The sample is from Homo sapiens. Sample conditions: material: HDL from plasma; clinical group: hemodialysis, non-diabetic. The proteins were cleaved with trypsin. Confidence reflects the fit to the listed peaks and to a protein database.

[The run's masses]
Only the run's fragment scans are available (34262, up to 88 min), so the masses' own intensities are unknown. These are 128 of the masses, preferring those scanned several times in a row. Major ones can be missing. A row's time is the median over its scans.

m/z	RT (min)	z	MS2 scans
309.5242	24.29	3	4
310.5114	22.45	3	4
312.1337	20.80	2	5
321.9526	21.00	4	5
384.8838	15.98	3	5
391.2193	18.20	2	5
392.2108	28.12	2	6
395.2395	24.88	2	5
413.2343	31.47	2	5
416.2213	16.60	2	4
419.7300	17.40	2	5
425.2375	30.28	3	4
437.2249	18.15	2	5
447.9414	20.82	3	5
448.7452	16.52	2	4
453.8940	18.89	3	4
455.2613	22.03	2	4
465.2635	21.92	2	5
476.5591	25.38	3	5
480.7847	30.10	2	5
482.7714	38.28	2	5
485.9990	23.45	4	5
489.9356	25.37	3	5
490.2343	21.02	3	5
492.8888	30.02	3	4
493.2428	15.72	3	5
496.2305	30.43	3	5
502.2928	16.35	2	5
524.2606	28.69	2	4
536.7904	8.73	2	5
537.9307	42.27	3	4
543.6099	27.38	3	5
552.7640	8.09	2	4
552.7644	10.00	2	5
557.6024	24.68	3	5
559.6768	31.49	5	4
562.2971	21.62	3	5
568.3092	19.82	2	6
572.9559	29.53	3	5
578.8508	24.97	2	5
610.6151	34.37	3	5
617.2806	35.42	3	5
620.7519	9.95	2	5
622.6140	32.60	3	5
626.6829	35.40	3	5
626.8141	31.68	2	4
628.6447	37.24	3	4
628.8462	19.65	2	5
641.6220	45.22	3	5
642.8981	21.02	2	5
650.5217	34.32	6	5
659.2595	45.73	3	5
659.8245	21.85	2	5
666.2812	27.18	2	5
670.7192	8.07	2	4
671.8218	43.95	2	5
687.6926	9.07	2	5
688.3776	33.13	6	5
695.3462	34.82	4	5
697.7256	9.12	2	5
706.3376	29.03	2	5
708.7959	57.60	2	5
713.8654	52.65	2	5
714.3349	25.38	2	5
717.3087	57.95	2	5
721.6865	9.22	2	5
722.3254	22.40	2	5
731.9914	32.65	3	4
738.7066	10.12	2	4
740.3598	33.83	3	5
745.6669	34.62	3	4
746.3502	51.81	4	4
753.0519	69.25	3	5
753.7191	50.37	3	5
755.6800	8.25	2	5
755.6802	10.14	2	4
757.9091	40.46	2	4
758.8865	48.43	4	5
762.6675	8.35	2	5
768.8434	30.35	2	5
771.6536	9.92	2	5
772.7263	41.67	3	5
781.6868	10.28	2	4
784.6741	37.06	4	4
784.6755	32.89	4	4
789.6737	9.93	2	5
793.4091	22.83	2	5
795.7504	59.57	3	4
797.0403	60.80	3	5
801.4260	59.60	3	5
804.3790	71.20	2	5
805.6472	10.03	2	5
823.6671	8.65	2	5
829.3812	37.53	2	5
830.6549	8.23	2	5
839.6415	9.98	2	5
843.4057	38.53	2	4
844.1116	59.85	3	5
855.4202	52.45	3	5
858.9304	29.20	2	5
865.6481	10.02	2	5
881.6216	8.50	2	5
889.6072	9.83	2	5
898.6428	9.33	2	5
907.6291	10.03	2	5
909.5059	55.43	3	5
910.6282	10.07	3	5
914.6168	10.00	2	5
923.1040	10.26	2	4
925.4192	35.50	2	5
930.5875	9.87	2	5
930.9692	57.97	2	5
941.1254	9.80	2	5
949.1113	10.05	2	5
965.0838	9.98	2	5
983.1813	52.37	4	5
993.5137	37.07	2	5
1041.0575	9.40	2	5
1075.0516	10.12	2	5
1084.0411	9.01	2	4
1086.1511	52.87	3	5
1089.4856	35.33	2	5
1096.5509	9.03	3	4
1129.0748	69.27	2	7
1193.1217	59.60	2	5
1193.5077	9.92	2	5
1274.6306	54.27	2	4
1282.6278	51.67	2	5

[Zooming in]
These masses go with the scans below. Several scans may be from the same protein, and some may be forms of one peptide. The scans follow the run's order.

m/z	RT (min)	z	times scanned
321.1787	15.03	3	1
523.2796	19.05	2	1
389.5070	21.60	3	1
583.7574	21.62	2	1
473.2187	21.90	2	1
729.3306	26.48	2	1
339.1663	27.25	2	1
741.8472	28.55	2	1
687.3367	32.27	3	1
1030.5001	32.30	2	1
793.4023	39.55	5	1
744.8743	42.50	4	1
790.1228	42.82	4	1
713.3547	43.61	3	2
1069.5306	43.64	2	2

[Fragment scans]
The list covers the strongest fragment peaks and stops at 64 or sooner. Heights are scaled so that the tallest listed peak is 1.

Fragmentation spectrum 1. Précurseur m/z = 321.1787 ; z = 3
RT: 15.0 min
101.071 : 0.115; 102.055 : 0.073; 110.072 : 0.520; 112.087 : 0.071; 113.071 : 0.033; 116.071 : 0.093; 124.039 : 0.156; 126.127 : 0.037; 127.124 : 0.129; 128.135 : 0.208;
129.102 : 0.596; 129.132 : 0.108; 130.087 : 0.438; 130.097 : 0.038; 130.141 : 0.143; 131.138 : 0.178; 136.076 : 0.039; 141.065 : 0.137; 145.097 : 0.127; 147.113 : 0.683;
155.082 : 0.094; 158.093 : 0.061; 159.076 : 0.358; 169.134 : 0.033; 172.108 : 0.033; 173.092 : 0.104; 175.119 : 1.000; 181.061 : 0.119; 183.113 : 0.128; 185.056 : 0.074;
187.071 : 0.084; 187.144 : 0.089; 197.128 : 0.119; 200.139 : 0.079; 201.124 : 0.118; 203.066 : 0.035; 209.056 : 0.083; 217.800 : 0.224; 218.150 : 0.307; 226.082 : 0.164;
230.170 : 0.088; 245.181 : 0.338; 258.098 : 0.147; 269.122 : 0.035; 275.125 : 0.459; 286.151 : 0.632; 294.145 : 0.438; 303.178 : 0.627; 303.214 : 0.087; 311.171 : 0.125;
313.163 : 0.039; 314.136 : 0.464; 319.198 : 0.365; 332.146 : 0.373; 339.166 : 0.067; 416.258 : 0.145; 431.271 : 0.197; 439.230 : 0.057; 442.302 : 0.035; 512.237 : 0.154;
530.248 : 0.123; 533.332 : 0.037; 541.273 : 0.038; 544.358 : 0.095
Matches:
  HHGPTITAK (very strong)
Assigned peaks: 147.113 -> y1 | 129.102 -> y1-H2O | 110.072 -> H immonium | 314.136 -> b3-H2O | 275.125 -> b2 | 130.087 -> y1-NH3 | 332.146 -> b3 | 319.198 -> y3 | 218.150 -> y2 | 512.237 -> b5-H2O | 530.248 -> b5 | 201.124 -> y2-NH3 | 200.139 -> y2-H2O | 313.163 -> b6-H2O++ | 533.332 -> y5

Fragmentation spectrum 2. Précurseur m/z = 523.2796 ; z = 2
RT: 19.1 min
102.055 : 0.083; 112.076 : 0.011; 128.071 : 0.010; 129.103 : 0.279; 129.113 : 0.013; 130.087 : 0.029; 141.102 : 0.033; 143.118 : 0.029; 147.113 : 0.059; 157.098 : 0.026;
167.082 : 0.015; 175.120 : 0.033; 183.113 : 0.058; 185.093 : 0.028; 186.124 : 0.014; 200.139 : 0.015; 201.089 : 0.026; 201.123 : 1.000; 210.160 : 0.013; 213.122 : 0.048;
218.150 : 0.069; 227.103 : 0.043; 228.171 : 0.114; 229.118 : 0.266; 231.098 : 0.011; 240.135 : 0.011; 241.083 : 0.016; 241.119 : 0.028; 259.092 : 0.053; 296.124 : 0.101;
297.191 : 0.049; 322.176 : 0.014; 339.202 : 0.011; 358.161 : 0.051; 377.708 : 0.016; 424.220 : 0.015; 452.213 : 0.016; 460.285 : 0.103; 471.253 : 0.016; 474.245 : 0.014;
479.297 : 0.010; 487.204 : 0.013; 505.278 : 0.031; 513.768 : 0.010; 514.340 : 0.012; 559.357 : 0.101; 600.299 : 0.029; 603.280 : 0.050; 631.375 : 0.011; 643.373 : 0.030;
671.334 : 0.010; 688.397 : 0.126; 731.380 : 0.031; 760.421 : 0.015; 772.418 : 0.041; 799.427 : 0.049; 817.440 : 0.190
Matches:
  DLEEVK(cam)QK (moderate)
Assigned peaks: 201.123 -> a2 | 129.103 -> y1-H2O | 229.118 -> b2 | 817.440 -> y6 | 688.397 -> y5 | 460.285 -> y3 | 559.357 -> y4 | 102.055 -> E immonium | 147.113 -> y1 | 259.092 -> internal-EE | 358.161 -> b3 | 799.427 -> y6-H2O | 130.087 -> y1-NH3 | 241.083 -> internal-EE-H2O | 487.204 -> b4 | 231.098 -> internal-EE-CO

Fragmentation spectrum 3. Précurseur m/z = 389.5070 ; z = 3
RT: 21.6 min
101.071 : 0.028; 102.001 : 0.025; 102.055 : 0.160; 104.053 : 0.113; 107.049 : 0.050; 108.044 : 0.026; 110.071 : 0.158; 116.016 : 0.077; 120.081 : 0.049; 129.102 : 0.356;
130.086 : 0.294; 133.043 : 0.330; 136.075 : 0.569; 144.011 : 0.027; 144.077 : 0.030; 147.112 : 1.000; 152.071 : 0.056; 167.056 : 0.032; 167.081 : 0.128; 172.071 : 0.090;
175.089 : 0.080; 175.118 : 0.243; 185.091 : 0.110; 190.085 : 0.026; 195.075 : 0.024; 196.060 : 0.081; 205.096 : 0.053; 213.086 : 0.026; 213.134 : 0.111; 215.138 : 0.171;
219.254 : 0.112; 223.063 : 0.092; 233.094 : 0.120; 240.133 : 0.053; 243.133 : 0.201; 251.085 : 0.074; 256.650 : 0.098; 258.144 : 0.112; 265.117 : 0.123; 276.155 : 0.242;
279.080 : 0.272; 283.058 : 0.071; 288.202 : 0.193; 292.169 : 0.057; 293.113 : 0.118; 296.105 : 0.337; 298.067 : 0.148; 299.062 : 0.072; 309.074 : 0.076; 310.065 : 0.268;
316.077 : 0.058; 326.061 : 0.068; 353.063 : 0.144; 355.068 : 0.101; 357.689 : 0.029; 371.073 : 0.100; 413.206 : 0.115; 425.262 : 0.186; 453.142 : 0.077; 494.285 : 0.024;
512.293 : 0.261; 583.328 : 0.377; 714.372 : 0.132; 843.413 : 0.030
Matches:
  C(cam)YEMASHLR (very strong)
Assigned peaks: 136.075 -> Y immonium | 583.328 -> y5 | 296.105 -> a2 | 133.043 -> a1 | 512.293 -> y4 | 175.118 -> y1 | 288.202 -> y2 | 425.262 -> y3 | 102.055 -> E immonium | 110.071 -> H immonium | 714.372 -> y6 | 413.206 -> y7-H2O++ | 104.053 -> M immonium | 213.134 -> y3++ | 256.650 -> y4++ | 453.142 -> b3 | 292.169 -> y5++ | 843.413 -> y7 | 357.689 -> y6++ | 494.285 -> y4-H2O

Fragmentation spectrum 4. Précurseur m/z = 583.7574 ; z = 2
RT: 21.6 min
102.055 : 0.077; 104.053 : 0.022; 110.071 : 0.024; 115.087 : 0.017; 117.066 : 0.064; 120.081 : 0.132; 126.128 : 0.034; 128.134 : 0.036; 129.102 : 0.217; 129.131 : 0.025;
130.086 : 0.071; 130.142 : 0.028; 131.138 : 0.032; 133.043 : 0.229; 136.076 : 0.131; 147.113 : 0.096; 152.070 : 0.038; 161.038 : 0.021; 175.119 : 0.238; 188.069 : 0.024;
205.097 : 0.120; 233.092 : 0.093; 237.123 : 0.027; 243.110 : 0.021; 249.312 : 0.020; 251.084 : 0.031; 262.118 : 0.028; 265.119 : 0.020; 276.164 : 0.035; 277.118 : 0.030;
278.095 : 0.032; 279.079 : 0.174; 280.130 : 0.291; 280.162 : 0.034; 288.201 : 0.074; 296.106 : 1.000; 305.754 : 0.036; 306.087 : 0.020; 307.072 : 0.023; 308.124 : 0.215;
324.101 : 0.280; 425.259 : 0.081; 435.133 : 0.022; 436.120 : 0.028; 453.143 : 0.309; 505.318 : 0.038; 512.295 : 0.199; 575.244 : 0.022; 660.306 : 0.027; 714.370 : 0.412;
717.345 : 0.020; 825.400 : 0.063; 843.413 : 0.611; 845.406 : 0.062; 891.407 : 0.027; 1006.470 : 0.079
The same neutral mass as scan 3, at another charge and at about the same time. The peaks in common include that scan's b3, y1, y2, y3, y4, y6 and y7.
Matches:
  C(cam)YEMASHLR (very strong)
Assigned peaks: 296.106 -> a2 | 843.413 -> y7 | 714.370 -> y6 | 453.143 -> b3 | 324.101 -> b2 | 175.119 -> y1 | 133.043 -> a1 | 512.295 -> y4 | 136.076 -> Y immonium | 425.259 -> y3 | 1006.470 -> y8 | 102.055 -> E immonium | 288.201 -> y2 | 825.400 -> y7-H2O | 110.071 -> H immonium | 104.053 -> M immonium | 575.244 -> parent-NH3++ | 435.133 -> b3-H2O | 306.087 -> b2-H2O

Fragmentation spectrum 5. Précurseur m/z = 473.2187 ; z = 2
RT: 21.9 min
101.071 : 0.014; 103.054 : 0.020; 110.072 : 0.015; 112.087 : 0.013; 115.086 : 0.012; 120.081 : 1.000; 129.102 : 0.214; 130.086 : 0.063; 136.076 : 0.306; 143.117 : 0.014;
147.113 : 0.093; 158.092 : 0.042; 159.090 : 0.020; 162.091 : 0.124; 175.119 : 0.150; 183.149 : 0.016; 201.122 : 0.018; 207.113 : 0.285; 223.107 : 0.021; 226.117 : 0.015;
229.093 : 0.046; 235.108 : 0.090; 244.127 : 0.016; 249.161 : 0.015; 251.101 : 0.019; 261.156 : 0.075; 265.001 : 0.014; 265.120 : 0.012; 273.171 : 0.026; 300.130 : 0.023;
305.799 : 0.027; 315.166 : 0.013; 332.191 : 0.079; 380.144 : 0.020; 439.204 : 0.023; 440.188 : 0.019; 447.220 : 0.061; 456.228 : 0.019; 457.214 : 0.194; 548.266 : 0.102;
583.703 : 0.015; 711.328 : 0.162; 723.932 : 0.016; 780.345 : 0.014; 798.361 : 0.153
Matches:
  FSYTDANK (very strong)
Assigned peaks: 120.081 -> F immonium | 136.076 -> Y immonium | 207.113 -> a2 | 129.102 -> y1-H2O | 711.328 -> y6 | 798.361 -> y7 | 548.266 -> y5 | 147.113 -> y1 | 235.108 -> b2 | 332.191 -> y3 | 261.156 -> y2 | 130.086 -> y1-NH3 | 447.220 -> y4 | 223.107 -> internal-SY-CO | 380.144 -> internal-YTD | 251.101 -> internal-SY | 244.127 -> y2-NH3 | 780.345 -> y7-H2O | 315.166 -> y3-NH3 | 265.120 -> internal-YT

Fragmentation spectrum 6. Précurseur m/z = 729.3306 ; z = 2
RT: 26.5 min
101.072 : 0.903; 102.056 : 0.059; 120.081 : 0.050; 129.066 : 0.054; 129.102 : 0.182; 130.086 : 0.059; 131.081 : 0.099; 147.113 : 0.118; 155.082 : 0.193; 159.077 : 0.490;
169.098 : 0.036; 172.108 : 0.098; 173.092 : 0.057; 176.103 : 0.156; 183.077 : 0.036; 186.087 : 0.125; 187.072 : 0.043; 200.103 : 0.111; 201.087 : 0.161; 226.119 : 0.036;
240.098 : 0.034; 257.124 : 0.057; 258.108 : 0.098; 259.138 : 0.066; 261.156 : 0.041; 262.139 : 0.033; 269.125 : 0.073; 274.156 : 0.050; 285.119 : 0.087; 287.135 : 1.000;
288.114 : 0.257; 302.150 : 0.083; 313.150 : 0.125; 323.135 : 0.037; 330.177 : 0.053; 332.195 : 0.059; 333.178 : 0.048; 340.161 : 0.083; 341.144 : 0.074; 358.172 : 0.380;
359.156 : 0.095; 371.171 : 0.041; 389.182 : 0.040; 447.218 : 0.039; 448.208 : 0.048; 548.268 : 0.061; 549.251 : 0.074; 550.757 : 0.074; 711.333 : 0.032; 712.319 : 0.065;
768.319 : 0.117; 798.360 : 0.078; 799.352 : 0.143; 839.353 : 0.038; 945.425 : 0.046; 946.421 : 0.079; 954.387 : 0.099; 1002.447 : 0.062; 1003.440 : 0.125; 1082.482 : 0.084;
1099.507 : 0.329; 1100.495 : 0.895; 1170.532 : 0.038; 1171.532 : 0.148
Matches:
  TGQAPGFSYTDAN(deam)K (strong)
Assigned peaks: 287.135 -> b3 | 101.072 -> Q immonium | 1100.495 -> y10 | 159.077 -> b2 | 358.172 -> b4 | 155.082 -> internal-PG | 129.102 -> y1-H2O | 1171.532 -> y11 | 799.352 -> y7 | 1003.440 -> y9 | 186.087 -> internal-GQ | 147.113 -> y1 | 200.103 -> internal-QA | 131.081 -> a2 | 172.108 -> internal-QA-CO | 1082.482 -> y10-H2O | 302.150 -> internal-PGF | 340.161 -> b4-H2O | 946.421 -> y8 | 341.144 -> b4-NH3 | 549.251 -> y5 | 550.757 -> y10++ | 269.125 -> b3-H2O | 259.138 -> a3 | 712.319 -> y6 | 130.086 -> y1-NH3 | 257.124 -> internal-GQA | 330.177 -> a4 | 120.081 -> F immonium | 448.208 -> y4 | 333.178 -> y3 | 187.072 -> internal-DA | 389.182 -> internal-PGFS | 169.098 -> internal-AP | 226.119 -> internal-APG | 262.139 -> y2

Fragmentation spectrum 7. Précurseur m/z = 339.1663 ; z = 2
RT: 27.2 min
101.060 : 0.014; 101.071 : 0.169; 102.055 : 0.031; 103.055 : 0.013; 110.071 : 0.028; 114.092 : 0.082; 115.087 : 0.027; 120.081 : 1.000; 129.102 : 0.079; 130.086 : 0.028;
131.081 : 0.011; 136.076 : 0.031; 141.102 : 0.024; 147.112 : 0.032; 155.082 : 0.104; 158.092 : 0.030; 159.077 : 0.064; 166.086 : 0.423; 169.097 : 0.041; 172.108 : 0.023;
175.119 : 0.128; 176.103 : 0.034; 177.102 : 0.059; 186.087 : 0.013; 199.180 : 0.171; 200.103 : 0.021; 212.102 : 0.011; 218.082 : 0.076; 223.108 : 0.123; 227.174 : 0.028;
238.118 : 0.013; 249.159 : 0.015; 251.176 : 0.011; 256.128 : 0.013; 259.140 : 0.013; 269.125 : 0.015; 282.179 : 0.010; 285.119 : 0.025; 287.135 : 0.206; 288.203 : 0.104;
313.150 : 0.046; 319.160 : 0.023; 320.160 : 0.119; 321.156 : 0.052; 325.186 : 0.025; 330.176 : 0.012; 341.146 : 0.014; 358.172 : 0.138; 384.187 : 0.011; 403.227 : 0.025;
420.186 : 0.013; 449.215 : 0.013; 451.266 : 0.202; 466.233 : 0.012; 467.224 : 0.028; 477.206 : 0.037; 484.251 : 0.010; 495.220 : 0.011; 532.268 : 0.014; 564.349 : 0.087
Against scan 6, the neutral mass is about 780.33 Da lighter. Shared peaks include that scan's b2, b3 and b4. Shifted by that mass: that scan's y8 to 166.086 (y1 here), y9 to 223.108 (y2 here), y10 to 320.160 (y3 here).
Matches:
  TGQAPGF (strong)
Assigned peaks: 120.081 -> F immonium | 166.086 -> y1 | 287.135 -> b3 | 101.071 -> Q immonium | 358.172 -> b4 | 223.108 -> y2 | 320.160 -> y3 | 155.082 -> internal-PG | 159.077 -> b2 | 169.097 -> internal-AP | 158.092 -> internal-GQ-CO | 141.102 -> internal-AP-CO | 172.108 -> internal-QA-CO | 200.103 -> internal-QA | 269.125 -> b3-H2O | 341.146 -> b4-NH3 | 259.140 -> a3 | 186.087 -> internal-GQ | 330.176 -> a4 | 131.081 -> a2 | 495.220 -> b6-NH3

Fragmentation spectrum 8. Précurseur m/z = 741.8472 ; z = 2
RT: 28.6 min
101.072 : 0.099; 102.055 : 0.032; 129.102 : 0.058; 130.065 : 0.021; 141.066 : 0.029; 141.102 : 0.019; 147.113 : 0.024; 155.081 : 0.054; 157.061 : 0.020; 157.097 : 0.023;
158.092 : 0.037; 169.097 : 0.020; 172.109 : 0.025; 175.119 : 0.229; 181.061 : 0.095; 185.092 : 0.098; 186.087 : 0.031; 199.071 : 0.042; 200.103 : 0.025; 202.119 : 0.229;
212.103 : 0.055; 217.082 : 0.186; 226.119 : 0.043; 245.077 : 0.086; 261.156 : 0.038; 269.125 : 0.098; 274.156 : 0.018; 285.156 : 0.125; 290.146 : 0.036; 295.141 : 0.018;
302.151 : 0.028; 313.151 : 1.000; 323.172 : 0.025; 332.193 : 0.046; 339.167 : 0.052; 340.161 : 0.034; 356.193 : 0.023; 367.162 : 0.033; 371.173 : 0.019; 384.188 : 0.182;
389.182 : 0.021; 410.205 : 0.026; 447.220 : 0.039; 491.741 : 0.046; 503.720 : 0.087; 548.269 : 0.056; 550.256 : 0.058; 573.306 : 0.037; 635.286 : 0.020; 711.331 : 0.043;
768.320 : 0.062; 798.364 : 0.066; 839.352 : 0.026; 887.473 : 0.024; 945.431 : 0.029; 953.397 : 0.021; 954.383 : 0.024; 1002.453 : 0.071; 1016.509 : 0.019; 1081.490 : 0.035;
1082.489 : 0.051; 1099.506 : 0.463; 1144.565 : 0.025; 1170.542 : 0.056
Compared with scan 5, the neutral mass is about 537.26 Da heavier. Recurring here: scan 5's y1, y2, y3, y4, y5, y6 and y7.
Matches:
  (+26)-TGQAPGFSYTDANK (moderate)
Assigned peaks: 313.151 -> b3 | 1099.506 -> y10 | 217.082 -> internal-TD | 384.188 -> b4 | 285.156 -> a3 | 101.072 -> Q immonium | 185.092 -> b2 | 1002.453 -> y9 | 798.364 -> y7 | 550.256 -> y10++ | 129.102 -> y1-H2O | 1170.542 -> y11 | 548.269 -> y5 | 155.081 -> internal-PG | 1082.489 -> y10-NH3 | 332.193 -> y3 | 226.119 -> internal-APG | 711.331 -> y6 | 199.071 -> internal-TD-H2O | 447.220 -> y4 | 261.156 -> y2 | 158.092 -> internal-GQ-CO | 1081.490 -> y10-H2O | 367.162 -> b4-NH3 | 186.087 -> internal-GQ | 945.431 -> y8 | 302.151 -> internal-PGF | 200.103 -> internal-QA | 172.109 -> internal-QA-CO | 147.113 -> y1 | 157.097 -> a2 | 356.193 -> a4 | 389.182 -> internal-PGFS | 169.097 -> internal-AP | 141.102 -> internal-AP-CO | 295.141 -> b3-H2O

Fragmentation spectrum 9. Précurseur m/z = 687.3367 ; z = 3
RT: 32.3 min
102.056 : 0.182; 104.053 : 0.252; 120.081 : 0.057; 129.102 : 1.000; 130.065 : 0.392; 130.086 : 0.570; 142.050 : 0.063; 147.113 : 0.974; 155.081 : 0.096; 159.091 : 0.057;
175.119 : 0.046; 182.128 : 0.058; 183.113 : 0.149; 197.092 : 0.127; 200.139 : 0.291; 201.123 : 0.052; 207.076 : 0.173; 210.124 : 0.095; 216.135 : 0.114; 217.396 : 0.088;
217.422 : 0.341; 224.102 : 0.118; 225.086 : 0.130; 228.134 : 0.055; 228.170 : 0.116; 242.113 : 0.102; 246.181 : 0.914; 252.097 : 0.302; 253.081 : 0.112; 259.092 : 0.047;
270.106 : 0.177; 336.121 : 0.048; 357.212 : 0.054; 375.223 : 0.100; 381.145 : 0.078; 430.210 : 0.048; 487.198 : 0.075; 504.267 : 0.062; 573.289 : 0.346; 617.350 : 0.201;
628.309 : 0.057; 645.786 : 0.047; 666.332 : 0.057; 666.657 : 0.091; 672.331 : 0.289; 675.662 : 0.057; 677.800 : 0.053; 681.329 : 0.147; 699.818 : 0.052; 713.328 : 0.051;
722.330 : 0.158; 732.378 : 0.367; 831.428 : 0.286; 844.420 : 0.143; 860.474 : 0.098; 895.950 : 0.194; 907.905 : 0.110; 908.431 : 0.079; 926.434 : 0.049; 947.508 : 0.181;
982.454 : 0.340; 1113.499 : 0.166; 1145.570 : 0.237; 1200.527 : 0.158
Matches:
  ETASLRQ(deam)EM(ox)HKDLEEVK (moderate)
  ETASLR(cit)QEM(ox)HKDLEEVK (very weak)
The fragments leave the site open.
Assigned peaks for the leading candidate: 129.102 -> y1-H2O | 147.113 -> y1 | 246.181 -> y2 | 130.086 -> y1-NH3 | 732.378 -> y6 | 104.053 -> M immonium | 617.350 -> y5 | 102.056 -> a1 | 1200.527 -> b10 | 722.330 -> b12++ | 681.329 -> parent-H2O+++ | 228.170 -> y2-H2O | 375.223 -> y3 | 860.474 -> y7 | 504.267 -> y4 | 628.309 -> y10-H2O++ | 357.212 -> y3-H2O | 713.328 -> b12-H2O++

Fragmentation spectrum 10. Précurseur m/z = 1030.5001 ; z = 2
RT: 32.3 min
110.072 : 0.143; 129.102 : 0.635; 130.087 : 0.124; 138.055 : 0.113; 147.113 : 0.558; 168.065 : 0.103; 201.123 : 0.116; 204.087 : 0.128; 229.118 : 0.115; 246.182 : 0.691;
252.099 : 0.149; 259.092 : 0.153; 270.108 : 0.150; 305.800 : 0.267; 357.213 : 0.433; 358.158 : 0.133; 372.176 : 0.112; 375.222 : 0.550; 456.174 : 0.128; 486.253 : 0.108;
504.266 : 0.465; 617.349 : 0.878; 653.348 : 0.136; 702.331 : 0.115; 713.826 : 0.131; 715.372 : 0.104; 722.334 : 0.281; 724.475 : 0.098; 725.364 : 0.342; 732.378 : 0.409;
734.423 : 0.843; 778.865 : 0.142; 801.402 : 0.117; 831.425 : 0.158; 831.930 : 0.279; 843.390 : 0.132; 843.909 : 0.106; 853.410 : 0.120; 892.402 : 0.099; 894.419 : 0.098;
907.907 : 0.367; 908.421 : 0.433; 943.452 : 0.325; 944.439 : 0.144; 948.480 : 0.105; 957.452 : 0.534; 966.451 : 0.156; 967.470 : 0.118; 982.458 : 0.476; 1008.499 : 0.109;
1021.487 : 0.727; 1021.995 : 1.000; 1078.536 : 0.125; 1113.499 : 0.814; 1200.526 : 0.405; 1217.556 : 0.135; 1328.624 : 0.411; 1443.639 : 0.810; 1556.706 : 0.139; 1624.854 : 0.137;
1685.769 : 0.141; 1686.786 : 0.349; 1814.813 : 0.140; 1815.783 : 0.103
Matches:
  ETASLRQ(deam)EM(ox)HKDLEEVK (moderate)
Assigned peaks: 1021.995 -> parent-NH3++ | 617.349 -> y5 | 1443.639 -> b12 | 1021.487 -> parent-H2O++ | 246.182 -> y2 | 129.102 -> y1-H2O | 147.113 -> y1 | 375.222 -> y3 | 957.452 -> b16++ | 504.266 -> y4 | 357.213 -> y3-H2O | 1328.624 -> b11 | 732.378 -> y6 | 1200.526 -> b10 | 907.907 -> b15++ | 722.334 -> b12++ | 259.092 -> internal-Q(deam)E | 110.072 -> H immonium | 778.865 -> b13++ | 1685.769 -> b14 | 1814.813 -> b15 | 1556.706 -> b13 | 358.158 -> internal-DLE | 843.390 -> b14++ | 713.826 -> b12-NH3++ | 130.087 -> y1-NH3 | 201.123 -> internal-SL | 229.118 -> internal-DL | 372.176 -> internal-LEE | 486.253 -> y4-H2O

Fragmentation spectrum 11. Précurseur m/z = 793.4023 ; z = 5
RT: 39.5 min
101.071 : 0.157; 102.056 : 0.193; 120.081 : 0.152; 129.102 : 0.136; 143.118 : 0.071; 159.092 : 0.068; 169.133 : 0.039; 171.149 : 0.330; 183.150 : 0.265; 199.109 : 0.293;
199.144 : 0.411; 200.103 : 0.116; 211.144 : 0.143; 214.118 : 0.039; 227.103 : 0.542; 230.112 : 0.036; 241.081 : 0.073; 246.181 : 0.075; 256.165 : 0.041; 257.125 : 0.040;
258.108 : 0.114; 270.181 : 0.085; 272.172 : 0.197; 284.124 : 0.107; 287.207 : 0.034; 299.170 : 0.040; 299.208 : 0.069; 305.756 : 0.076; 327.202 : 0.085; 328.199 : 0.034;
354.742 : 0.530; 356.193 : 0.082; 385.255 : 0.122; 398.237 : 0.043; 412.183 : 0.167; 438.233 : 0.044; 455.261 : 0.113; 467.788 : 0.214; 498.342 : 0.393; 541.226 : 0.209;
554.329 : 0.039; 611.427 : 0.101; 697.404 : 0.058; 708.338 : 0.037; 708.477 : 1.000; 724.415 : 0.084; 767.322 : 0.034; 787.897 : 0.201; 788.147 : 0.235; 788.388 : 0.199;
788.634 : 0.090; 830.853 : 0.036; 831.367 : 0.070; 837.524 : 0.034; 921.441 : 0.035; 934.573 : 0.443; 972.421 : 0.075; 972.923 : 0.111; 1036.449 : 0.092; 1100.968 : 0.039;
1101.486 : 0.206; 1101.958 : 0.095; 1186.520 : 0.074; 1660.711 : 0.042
Matches: none found

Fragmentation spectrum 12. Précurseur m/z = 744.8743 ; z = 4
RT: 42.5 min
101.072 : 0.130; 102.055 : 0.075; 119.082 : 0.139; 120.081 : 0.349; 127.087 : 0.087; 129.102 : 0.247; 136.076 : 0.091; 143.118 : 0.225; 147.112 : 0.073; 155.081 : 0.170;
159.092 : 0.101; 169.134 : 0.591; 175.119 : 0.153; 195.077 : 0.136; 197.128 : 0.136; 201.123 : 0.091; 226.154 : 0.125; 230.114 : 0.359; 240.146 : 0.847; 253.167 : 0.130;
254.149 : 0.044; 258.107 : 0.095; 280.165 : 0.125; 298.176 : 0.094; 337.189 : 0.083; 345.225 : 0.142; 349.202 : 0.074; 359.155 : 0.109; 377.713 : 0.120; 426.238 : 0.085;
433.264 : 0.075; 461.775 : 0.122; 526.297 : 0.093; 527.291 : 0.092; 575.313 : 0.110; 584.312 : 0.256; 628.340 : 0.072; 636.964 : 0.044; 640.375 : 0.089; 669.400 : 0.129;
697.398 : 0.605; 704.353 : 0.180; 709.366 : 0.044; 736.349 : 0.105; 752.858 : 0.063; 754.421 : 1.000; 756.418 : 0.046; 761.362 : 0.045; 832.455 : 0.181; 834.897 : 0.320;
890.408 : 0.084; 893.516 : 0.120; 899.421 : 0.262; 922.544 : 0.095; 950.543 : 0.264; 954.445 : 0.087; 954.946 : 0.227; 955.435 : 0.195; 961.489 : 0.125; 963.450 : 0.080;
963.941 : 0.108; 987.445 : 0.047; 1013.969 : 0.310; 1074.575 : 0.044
Matches:
  (cam)-RASAILPGVLGSETLSNEVFQESEEEK (very weak)
Assigned peaks: 120.081 -> F immonium | 129.102 -> y1-H2O | 101.072 -> Q immonium | 669.400 -> b6 | 461.775 -> b9++ | 922.544 -> b9 | 890.408 -> y15-H2O++ | 102.055 -> E immonium | 147.112 -> y1

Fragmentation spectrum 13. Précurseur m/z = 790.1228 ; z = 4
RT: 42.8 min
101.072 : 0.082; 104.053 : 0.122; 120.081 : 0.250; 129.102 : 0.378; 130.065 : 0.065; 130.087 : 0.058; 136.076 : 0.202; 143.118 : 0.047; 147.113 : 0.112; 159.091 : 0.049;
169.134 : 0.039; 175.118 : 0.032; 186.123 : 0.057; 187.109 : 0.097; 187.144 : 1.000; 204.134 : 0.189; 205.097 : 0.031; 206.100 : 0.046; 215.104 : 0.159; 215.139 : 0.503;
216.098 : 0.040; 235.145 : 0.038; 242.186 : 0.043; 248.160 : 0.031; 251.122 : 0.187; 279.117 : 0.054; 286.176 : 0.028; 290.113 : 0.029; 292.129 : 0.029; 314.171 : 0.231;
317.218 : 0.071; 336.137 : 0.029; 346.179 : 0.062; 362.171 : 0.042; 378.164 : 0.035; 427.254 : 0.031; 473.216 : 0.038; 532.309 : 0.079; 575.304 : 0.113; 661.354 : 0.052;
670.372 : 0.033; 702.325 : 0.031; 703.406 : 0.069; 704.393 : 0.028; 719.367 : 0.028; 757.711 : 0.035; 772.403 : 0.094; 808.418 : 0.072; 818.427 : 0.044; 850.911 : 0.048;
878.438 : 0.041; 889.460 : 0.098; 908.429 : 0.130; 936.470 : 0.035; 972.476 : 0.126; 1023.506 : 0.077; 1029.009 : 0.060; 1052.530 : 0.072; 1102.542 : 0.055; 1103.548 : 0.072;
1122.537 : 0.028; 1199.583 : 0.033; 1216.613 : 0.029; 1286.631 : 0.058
Matches:
  TLMFGSYLDDEKN(deam)WGLSFYADKPETTK (weak)
  TLMFGSYLDDEKNWGLSFYADKPETTK via the M+1 peak (very weak)
A deamidated peptide is hard to tell from a heavier isotope of the unmodified one.
Assigned peaks for the leading candidate: 187.144 -> a2 | 215.139 -> b2 | 129.102 -> y1-H2O | 120.081 -> F immonium | 136.076 -> Y immonium | 251.122 -> internal-MF-CO | 104.053 -> M immonium | 575.304 -> y5 | 147.113 -> y1 | 889.460 -> y8 | 1052.530 -> y9 | 703.406 -> y6 | 346.179 -> b3 | 1286.631 -> y11 | 130.087 -> y1-NH3 | 279.117 -> internal-MF | 159.091 -> W immonium | 818.427 -> y7 | 1199.583 -> y10 | 248.160 -> y2 | 205.097 -> internal-FG | 292.129 -> internal-FGS | 336.137 -> internal-MFG

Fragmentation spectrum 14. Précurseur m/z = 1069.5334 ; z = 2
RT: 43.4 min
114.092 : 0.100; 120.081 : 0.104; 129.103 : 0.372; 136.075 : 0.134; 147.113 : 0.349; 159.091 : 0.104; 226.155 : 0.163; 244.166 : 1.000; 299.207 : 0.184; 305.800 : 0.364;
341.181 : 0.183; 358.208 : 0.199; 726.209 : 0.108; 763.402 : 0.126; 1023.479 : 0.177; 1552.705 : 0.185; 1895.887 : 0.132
Matches:
  KGITWGEETLMEYLENPK (strong)
Assigned peaks: 244.166 -> y2 | 129.103 -> y1-H2O | 147.113 -> y1 | 358.208 -> y3 | 1552.705 -> y13 | 299.207 -> b3 | 341.181 -> y3-NH3 | 1023.479 -> y8 | 226.155 -> y2-H2O | 136.075 -> Y immonium | 763.402 -> y6 | 159.091 -> W immonium

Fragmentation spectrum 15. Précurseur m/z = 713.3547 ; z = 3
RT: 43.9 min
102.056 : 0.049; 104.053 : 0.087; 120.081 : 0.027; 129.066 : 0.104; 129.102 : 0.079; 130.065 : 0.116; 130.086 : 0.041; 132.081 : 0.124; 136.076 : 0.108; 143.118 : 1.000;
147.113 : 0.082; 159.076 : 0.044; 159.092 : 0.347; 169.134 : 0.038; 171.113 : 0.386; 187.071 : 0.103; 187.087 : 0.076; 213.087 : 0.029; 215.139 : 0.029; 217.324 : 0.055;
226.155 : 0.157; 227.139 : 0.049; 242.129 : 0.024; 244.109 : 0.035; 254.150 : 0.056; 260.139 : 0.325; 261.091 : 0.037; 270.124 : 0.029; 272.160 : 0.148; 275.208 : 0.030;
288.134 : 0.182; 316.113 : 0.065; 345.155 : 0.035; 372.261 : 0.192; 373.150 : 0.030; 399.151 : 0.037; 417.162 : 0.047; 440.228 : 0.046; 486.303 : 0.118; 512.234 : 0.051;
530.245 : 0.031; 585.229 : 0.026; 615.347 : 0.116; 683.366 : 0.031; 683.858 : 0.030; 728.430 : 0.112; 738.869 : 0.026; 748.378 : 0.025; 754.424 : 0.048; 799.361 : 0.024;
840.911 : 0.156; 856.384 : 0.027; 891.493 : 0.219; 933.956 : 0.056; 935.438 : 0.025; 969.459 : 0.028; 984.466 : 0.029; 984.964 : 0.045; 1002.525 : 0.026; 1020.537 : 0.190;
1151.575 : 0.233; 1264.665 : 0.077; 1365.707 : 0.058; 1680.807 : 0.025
Matches:
  GITWGEETLMEYLENPKK (very strong)
Assigned peaks: 143.118 -> a2 | 171.113 -> b2 | 159.092 -> W immonium | 260.139 -> internal-TW-CO | 1151.575 -> y9 | 891.493 -> y7 | 372.261 -> y3 | 1020.537 -> y8 | 288.134 -> internal-TW | 226.155 -> internal-PK | 840.911 -> y14++ | 272.160 -> b3 | 486.303 -> y4 | 615.347 -> y5 | 728.430 -> y6 | 136.076 -> Y immonium | 187.071 -> internal-GE | 104.053 -> M immonium | 147.113 -> y1 | 129.102 -> y1-H2O | 1264.665 -> y10 | 316.113 -> internal-GEE | 1365.707 -> y11 | 933.956 -> y15++ | 254.150 -> b3-H2O | 102.056 -> E immonium | 417.162 -> internal-GEET | 440.228 -> b4-H2O | 984.964 -> y16++ iso1 | 159.076 -> internal-GE-CO | 130.086 -> y1-NH3 | 261.091 -> internal-ME | 345.155 -> internal-TWG | 244.109 -> internal-WG | 275.208 -> y2 | 373.150 -> internal-WGE | 270.124 -> internal-TW-H2O | 215.139 -> internal-IT | 984.466 -> y16++ | 969.459 -> b9-H2O | 856.384 -> b8-H2O | 1002.525 -> y8-H2O | 738.869 -> y12-H2O++ | 1680.807 -> y14

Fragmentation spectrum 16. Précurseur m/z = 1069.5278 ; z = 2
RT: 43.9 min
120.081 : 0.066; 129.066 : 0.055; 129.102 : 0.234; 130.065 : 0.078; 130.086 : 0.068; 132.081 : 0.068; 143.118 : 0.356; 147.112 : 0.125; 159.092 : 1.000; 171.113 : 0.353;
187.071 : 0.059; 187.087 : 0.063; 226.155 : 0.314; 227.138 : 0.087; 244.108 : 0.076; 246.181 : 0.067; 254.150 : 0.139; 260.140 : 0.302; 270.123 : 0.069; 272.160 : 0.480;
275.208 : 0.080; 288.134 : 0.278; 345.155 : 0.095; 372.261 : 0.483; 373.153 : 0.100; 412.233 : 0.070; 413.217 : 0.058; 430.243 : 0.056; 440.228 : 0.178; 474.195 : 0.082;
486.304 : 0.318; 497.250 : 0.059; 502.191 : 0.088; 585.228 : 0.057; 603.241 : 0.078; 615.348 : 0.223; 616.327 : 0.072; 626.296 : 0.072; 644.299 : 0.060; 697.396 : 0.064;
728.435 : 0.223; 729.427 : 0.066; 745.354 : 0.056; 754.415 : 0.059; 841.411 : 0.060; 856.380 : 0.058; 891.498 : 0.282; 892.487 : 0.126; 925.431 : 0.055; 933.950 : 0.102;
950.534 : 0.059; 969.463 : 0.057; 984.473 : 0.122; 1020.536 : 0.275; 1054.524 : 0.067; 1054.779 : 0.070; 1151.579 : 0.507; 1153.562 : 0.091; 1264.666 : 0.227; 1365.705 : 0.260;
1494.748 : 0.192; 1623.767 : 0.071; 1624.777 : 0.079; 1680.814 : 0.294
The same neutral mass as scan 15, at another charge and at about the same time. Shared peaks include that scan's y7, y8, y9, y10, y11, y14, y15++ and y16++.
Matches:
  GITWGEETLMEYLENPKK (very strong)
Assigned peaks: 159.092 -> W immonium | 1151.579 -> y9 | 372.261 -> y3 | 272.160 -> b3 | 143.118 -> a2 | 171.113 -> b2 | 486.304 -> y4 | 226.155 -> internal-PK | 260.140 -> internal-TW-CO | 1680.814 -> y14 | 891.498 -> y7 | 288.134 -> internal-TW | 1020.536 -> y8 | 1365.705 -> y11 | 129.102 -> y1-H2O | 1264.666 -> y10 | 615.348 -> y5 | 728.435 -> y6 | 1494.748 -> y12 | 440.228 -> b4-H2O | 254.150 -> b3-H2O | 147.112 -> y1 | 984.473 -> y16++ | 933.950 -> y15++ | 373.153 -> internal-WGE | 345.155 -> internal-TWG | 502.191 -> internal-WGEE | 474.195 -> internal-TWGE | 275.208 -> y2 | 244.108 -> internal-WG | 626.296 -> b6-H2O | 270.123 -> internal-TW-H2O | 130.086 -> y1-NH3 | 644.299 -> b6 | 187.071 -> internal-GE | 497.250 -> b5-H2O | 856.380 -> b8-H2O | 969.463 -> b9-H2O | 925.431 -> y15-NH3++

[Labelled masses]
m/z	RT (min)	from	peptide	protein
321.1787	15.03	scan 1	HHGPTITAK	AMBP
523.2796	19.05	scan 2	DLEEVK(cam)QK (uncertain)	APOA1 of Bos taurus, a contaminant, if the peptide is right
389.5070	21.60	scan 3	C(cam)YEMASHLR	PFN1
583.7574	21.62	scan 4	C(cam)YEMASHLR	PFN1
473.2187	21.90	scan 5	FSYTDANK	CYCS of Bos taurus, a contaminant
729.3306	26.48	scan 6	TGQAPGFSYTDAN(deam)K	CYCS of Bos taurus, a contaminant
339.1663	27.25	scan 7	TGQAPGF	CYCS of Bos taurus, a contaminant
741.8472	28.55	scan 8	(+26)-TGQAPGFSYTDANK (uncertain)	CYCS of Bos taurus, a contaminant, if the peptide is right
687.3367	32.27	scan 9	ETASLRQ(deam)EM(ox)HKDLEEVK (uncertain)	APOA1 of Bos taurus, a contaminant, if the peptide is right
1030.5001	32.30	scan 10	ETASLRQ(deam)EM(ox)HKDLEEVK (uncertain)	APOA1 of Bos taurus, a contaminant, if the peptide is right
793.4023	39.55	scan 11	not assigned	-
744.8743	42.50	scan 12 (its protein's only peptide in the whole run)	(cam)-RASAILPGVLGSETLSNEVFQESEEEK (only a guess)	NIBAN1, if the peptide is right (rests on one peptide)
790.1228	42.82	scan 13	TLMFGSYLDDEKN(deam)WGLSFYADKPETTK (uncertain)	ORM2, if the peptide is right
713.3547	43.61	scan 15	GITWGEETLMEYLENPKK	CYCS of Bos taurus, a contaminant
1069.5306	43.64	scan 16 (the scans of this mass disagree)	GITWGEETLMEYLENPKK	CYCS of Bos taurus, a contaminant

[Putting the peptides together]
- Scans 5, 6, 7, 14, 15 and 16: 5 peptides of Cytochrome c (CYCS, P62894, Bos taurus), a common contaminant. These scans cover residues 41-54 and 56-74 of its 105 residues. Scan 8 may belong here too.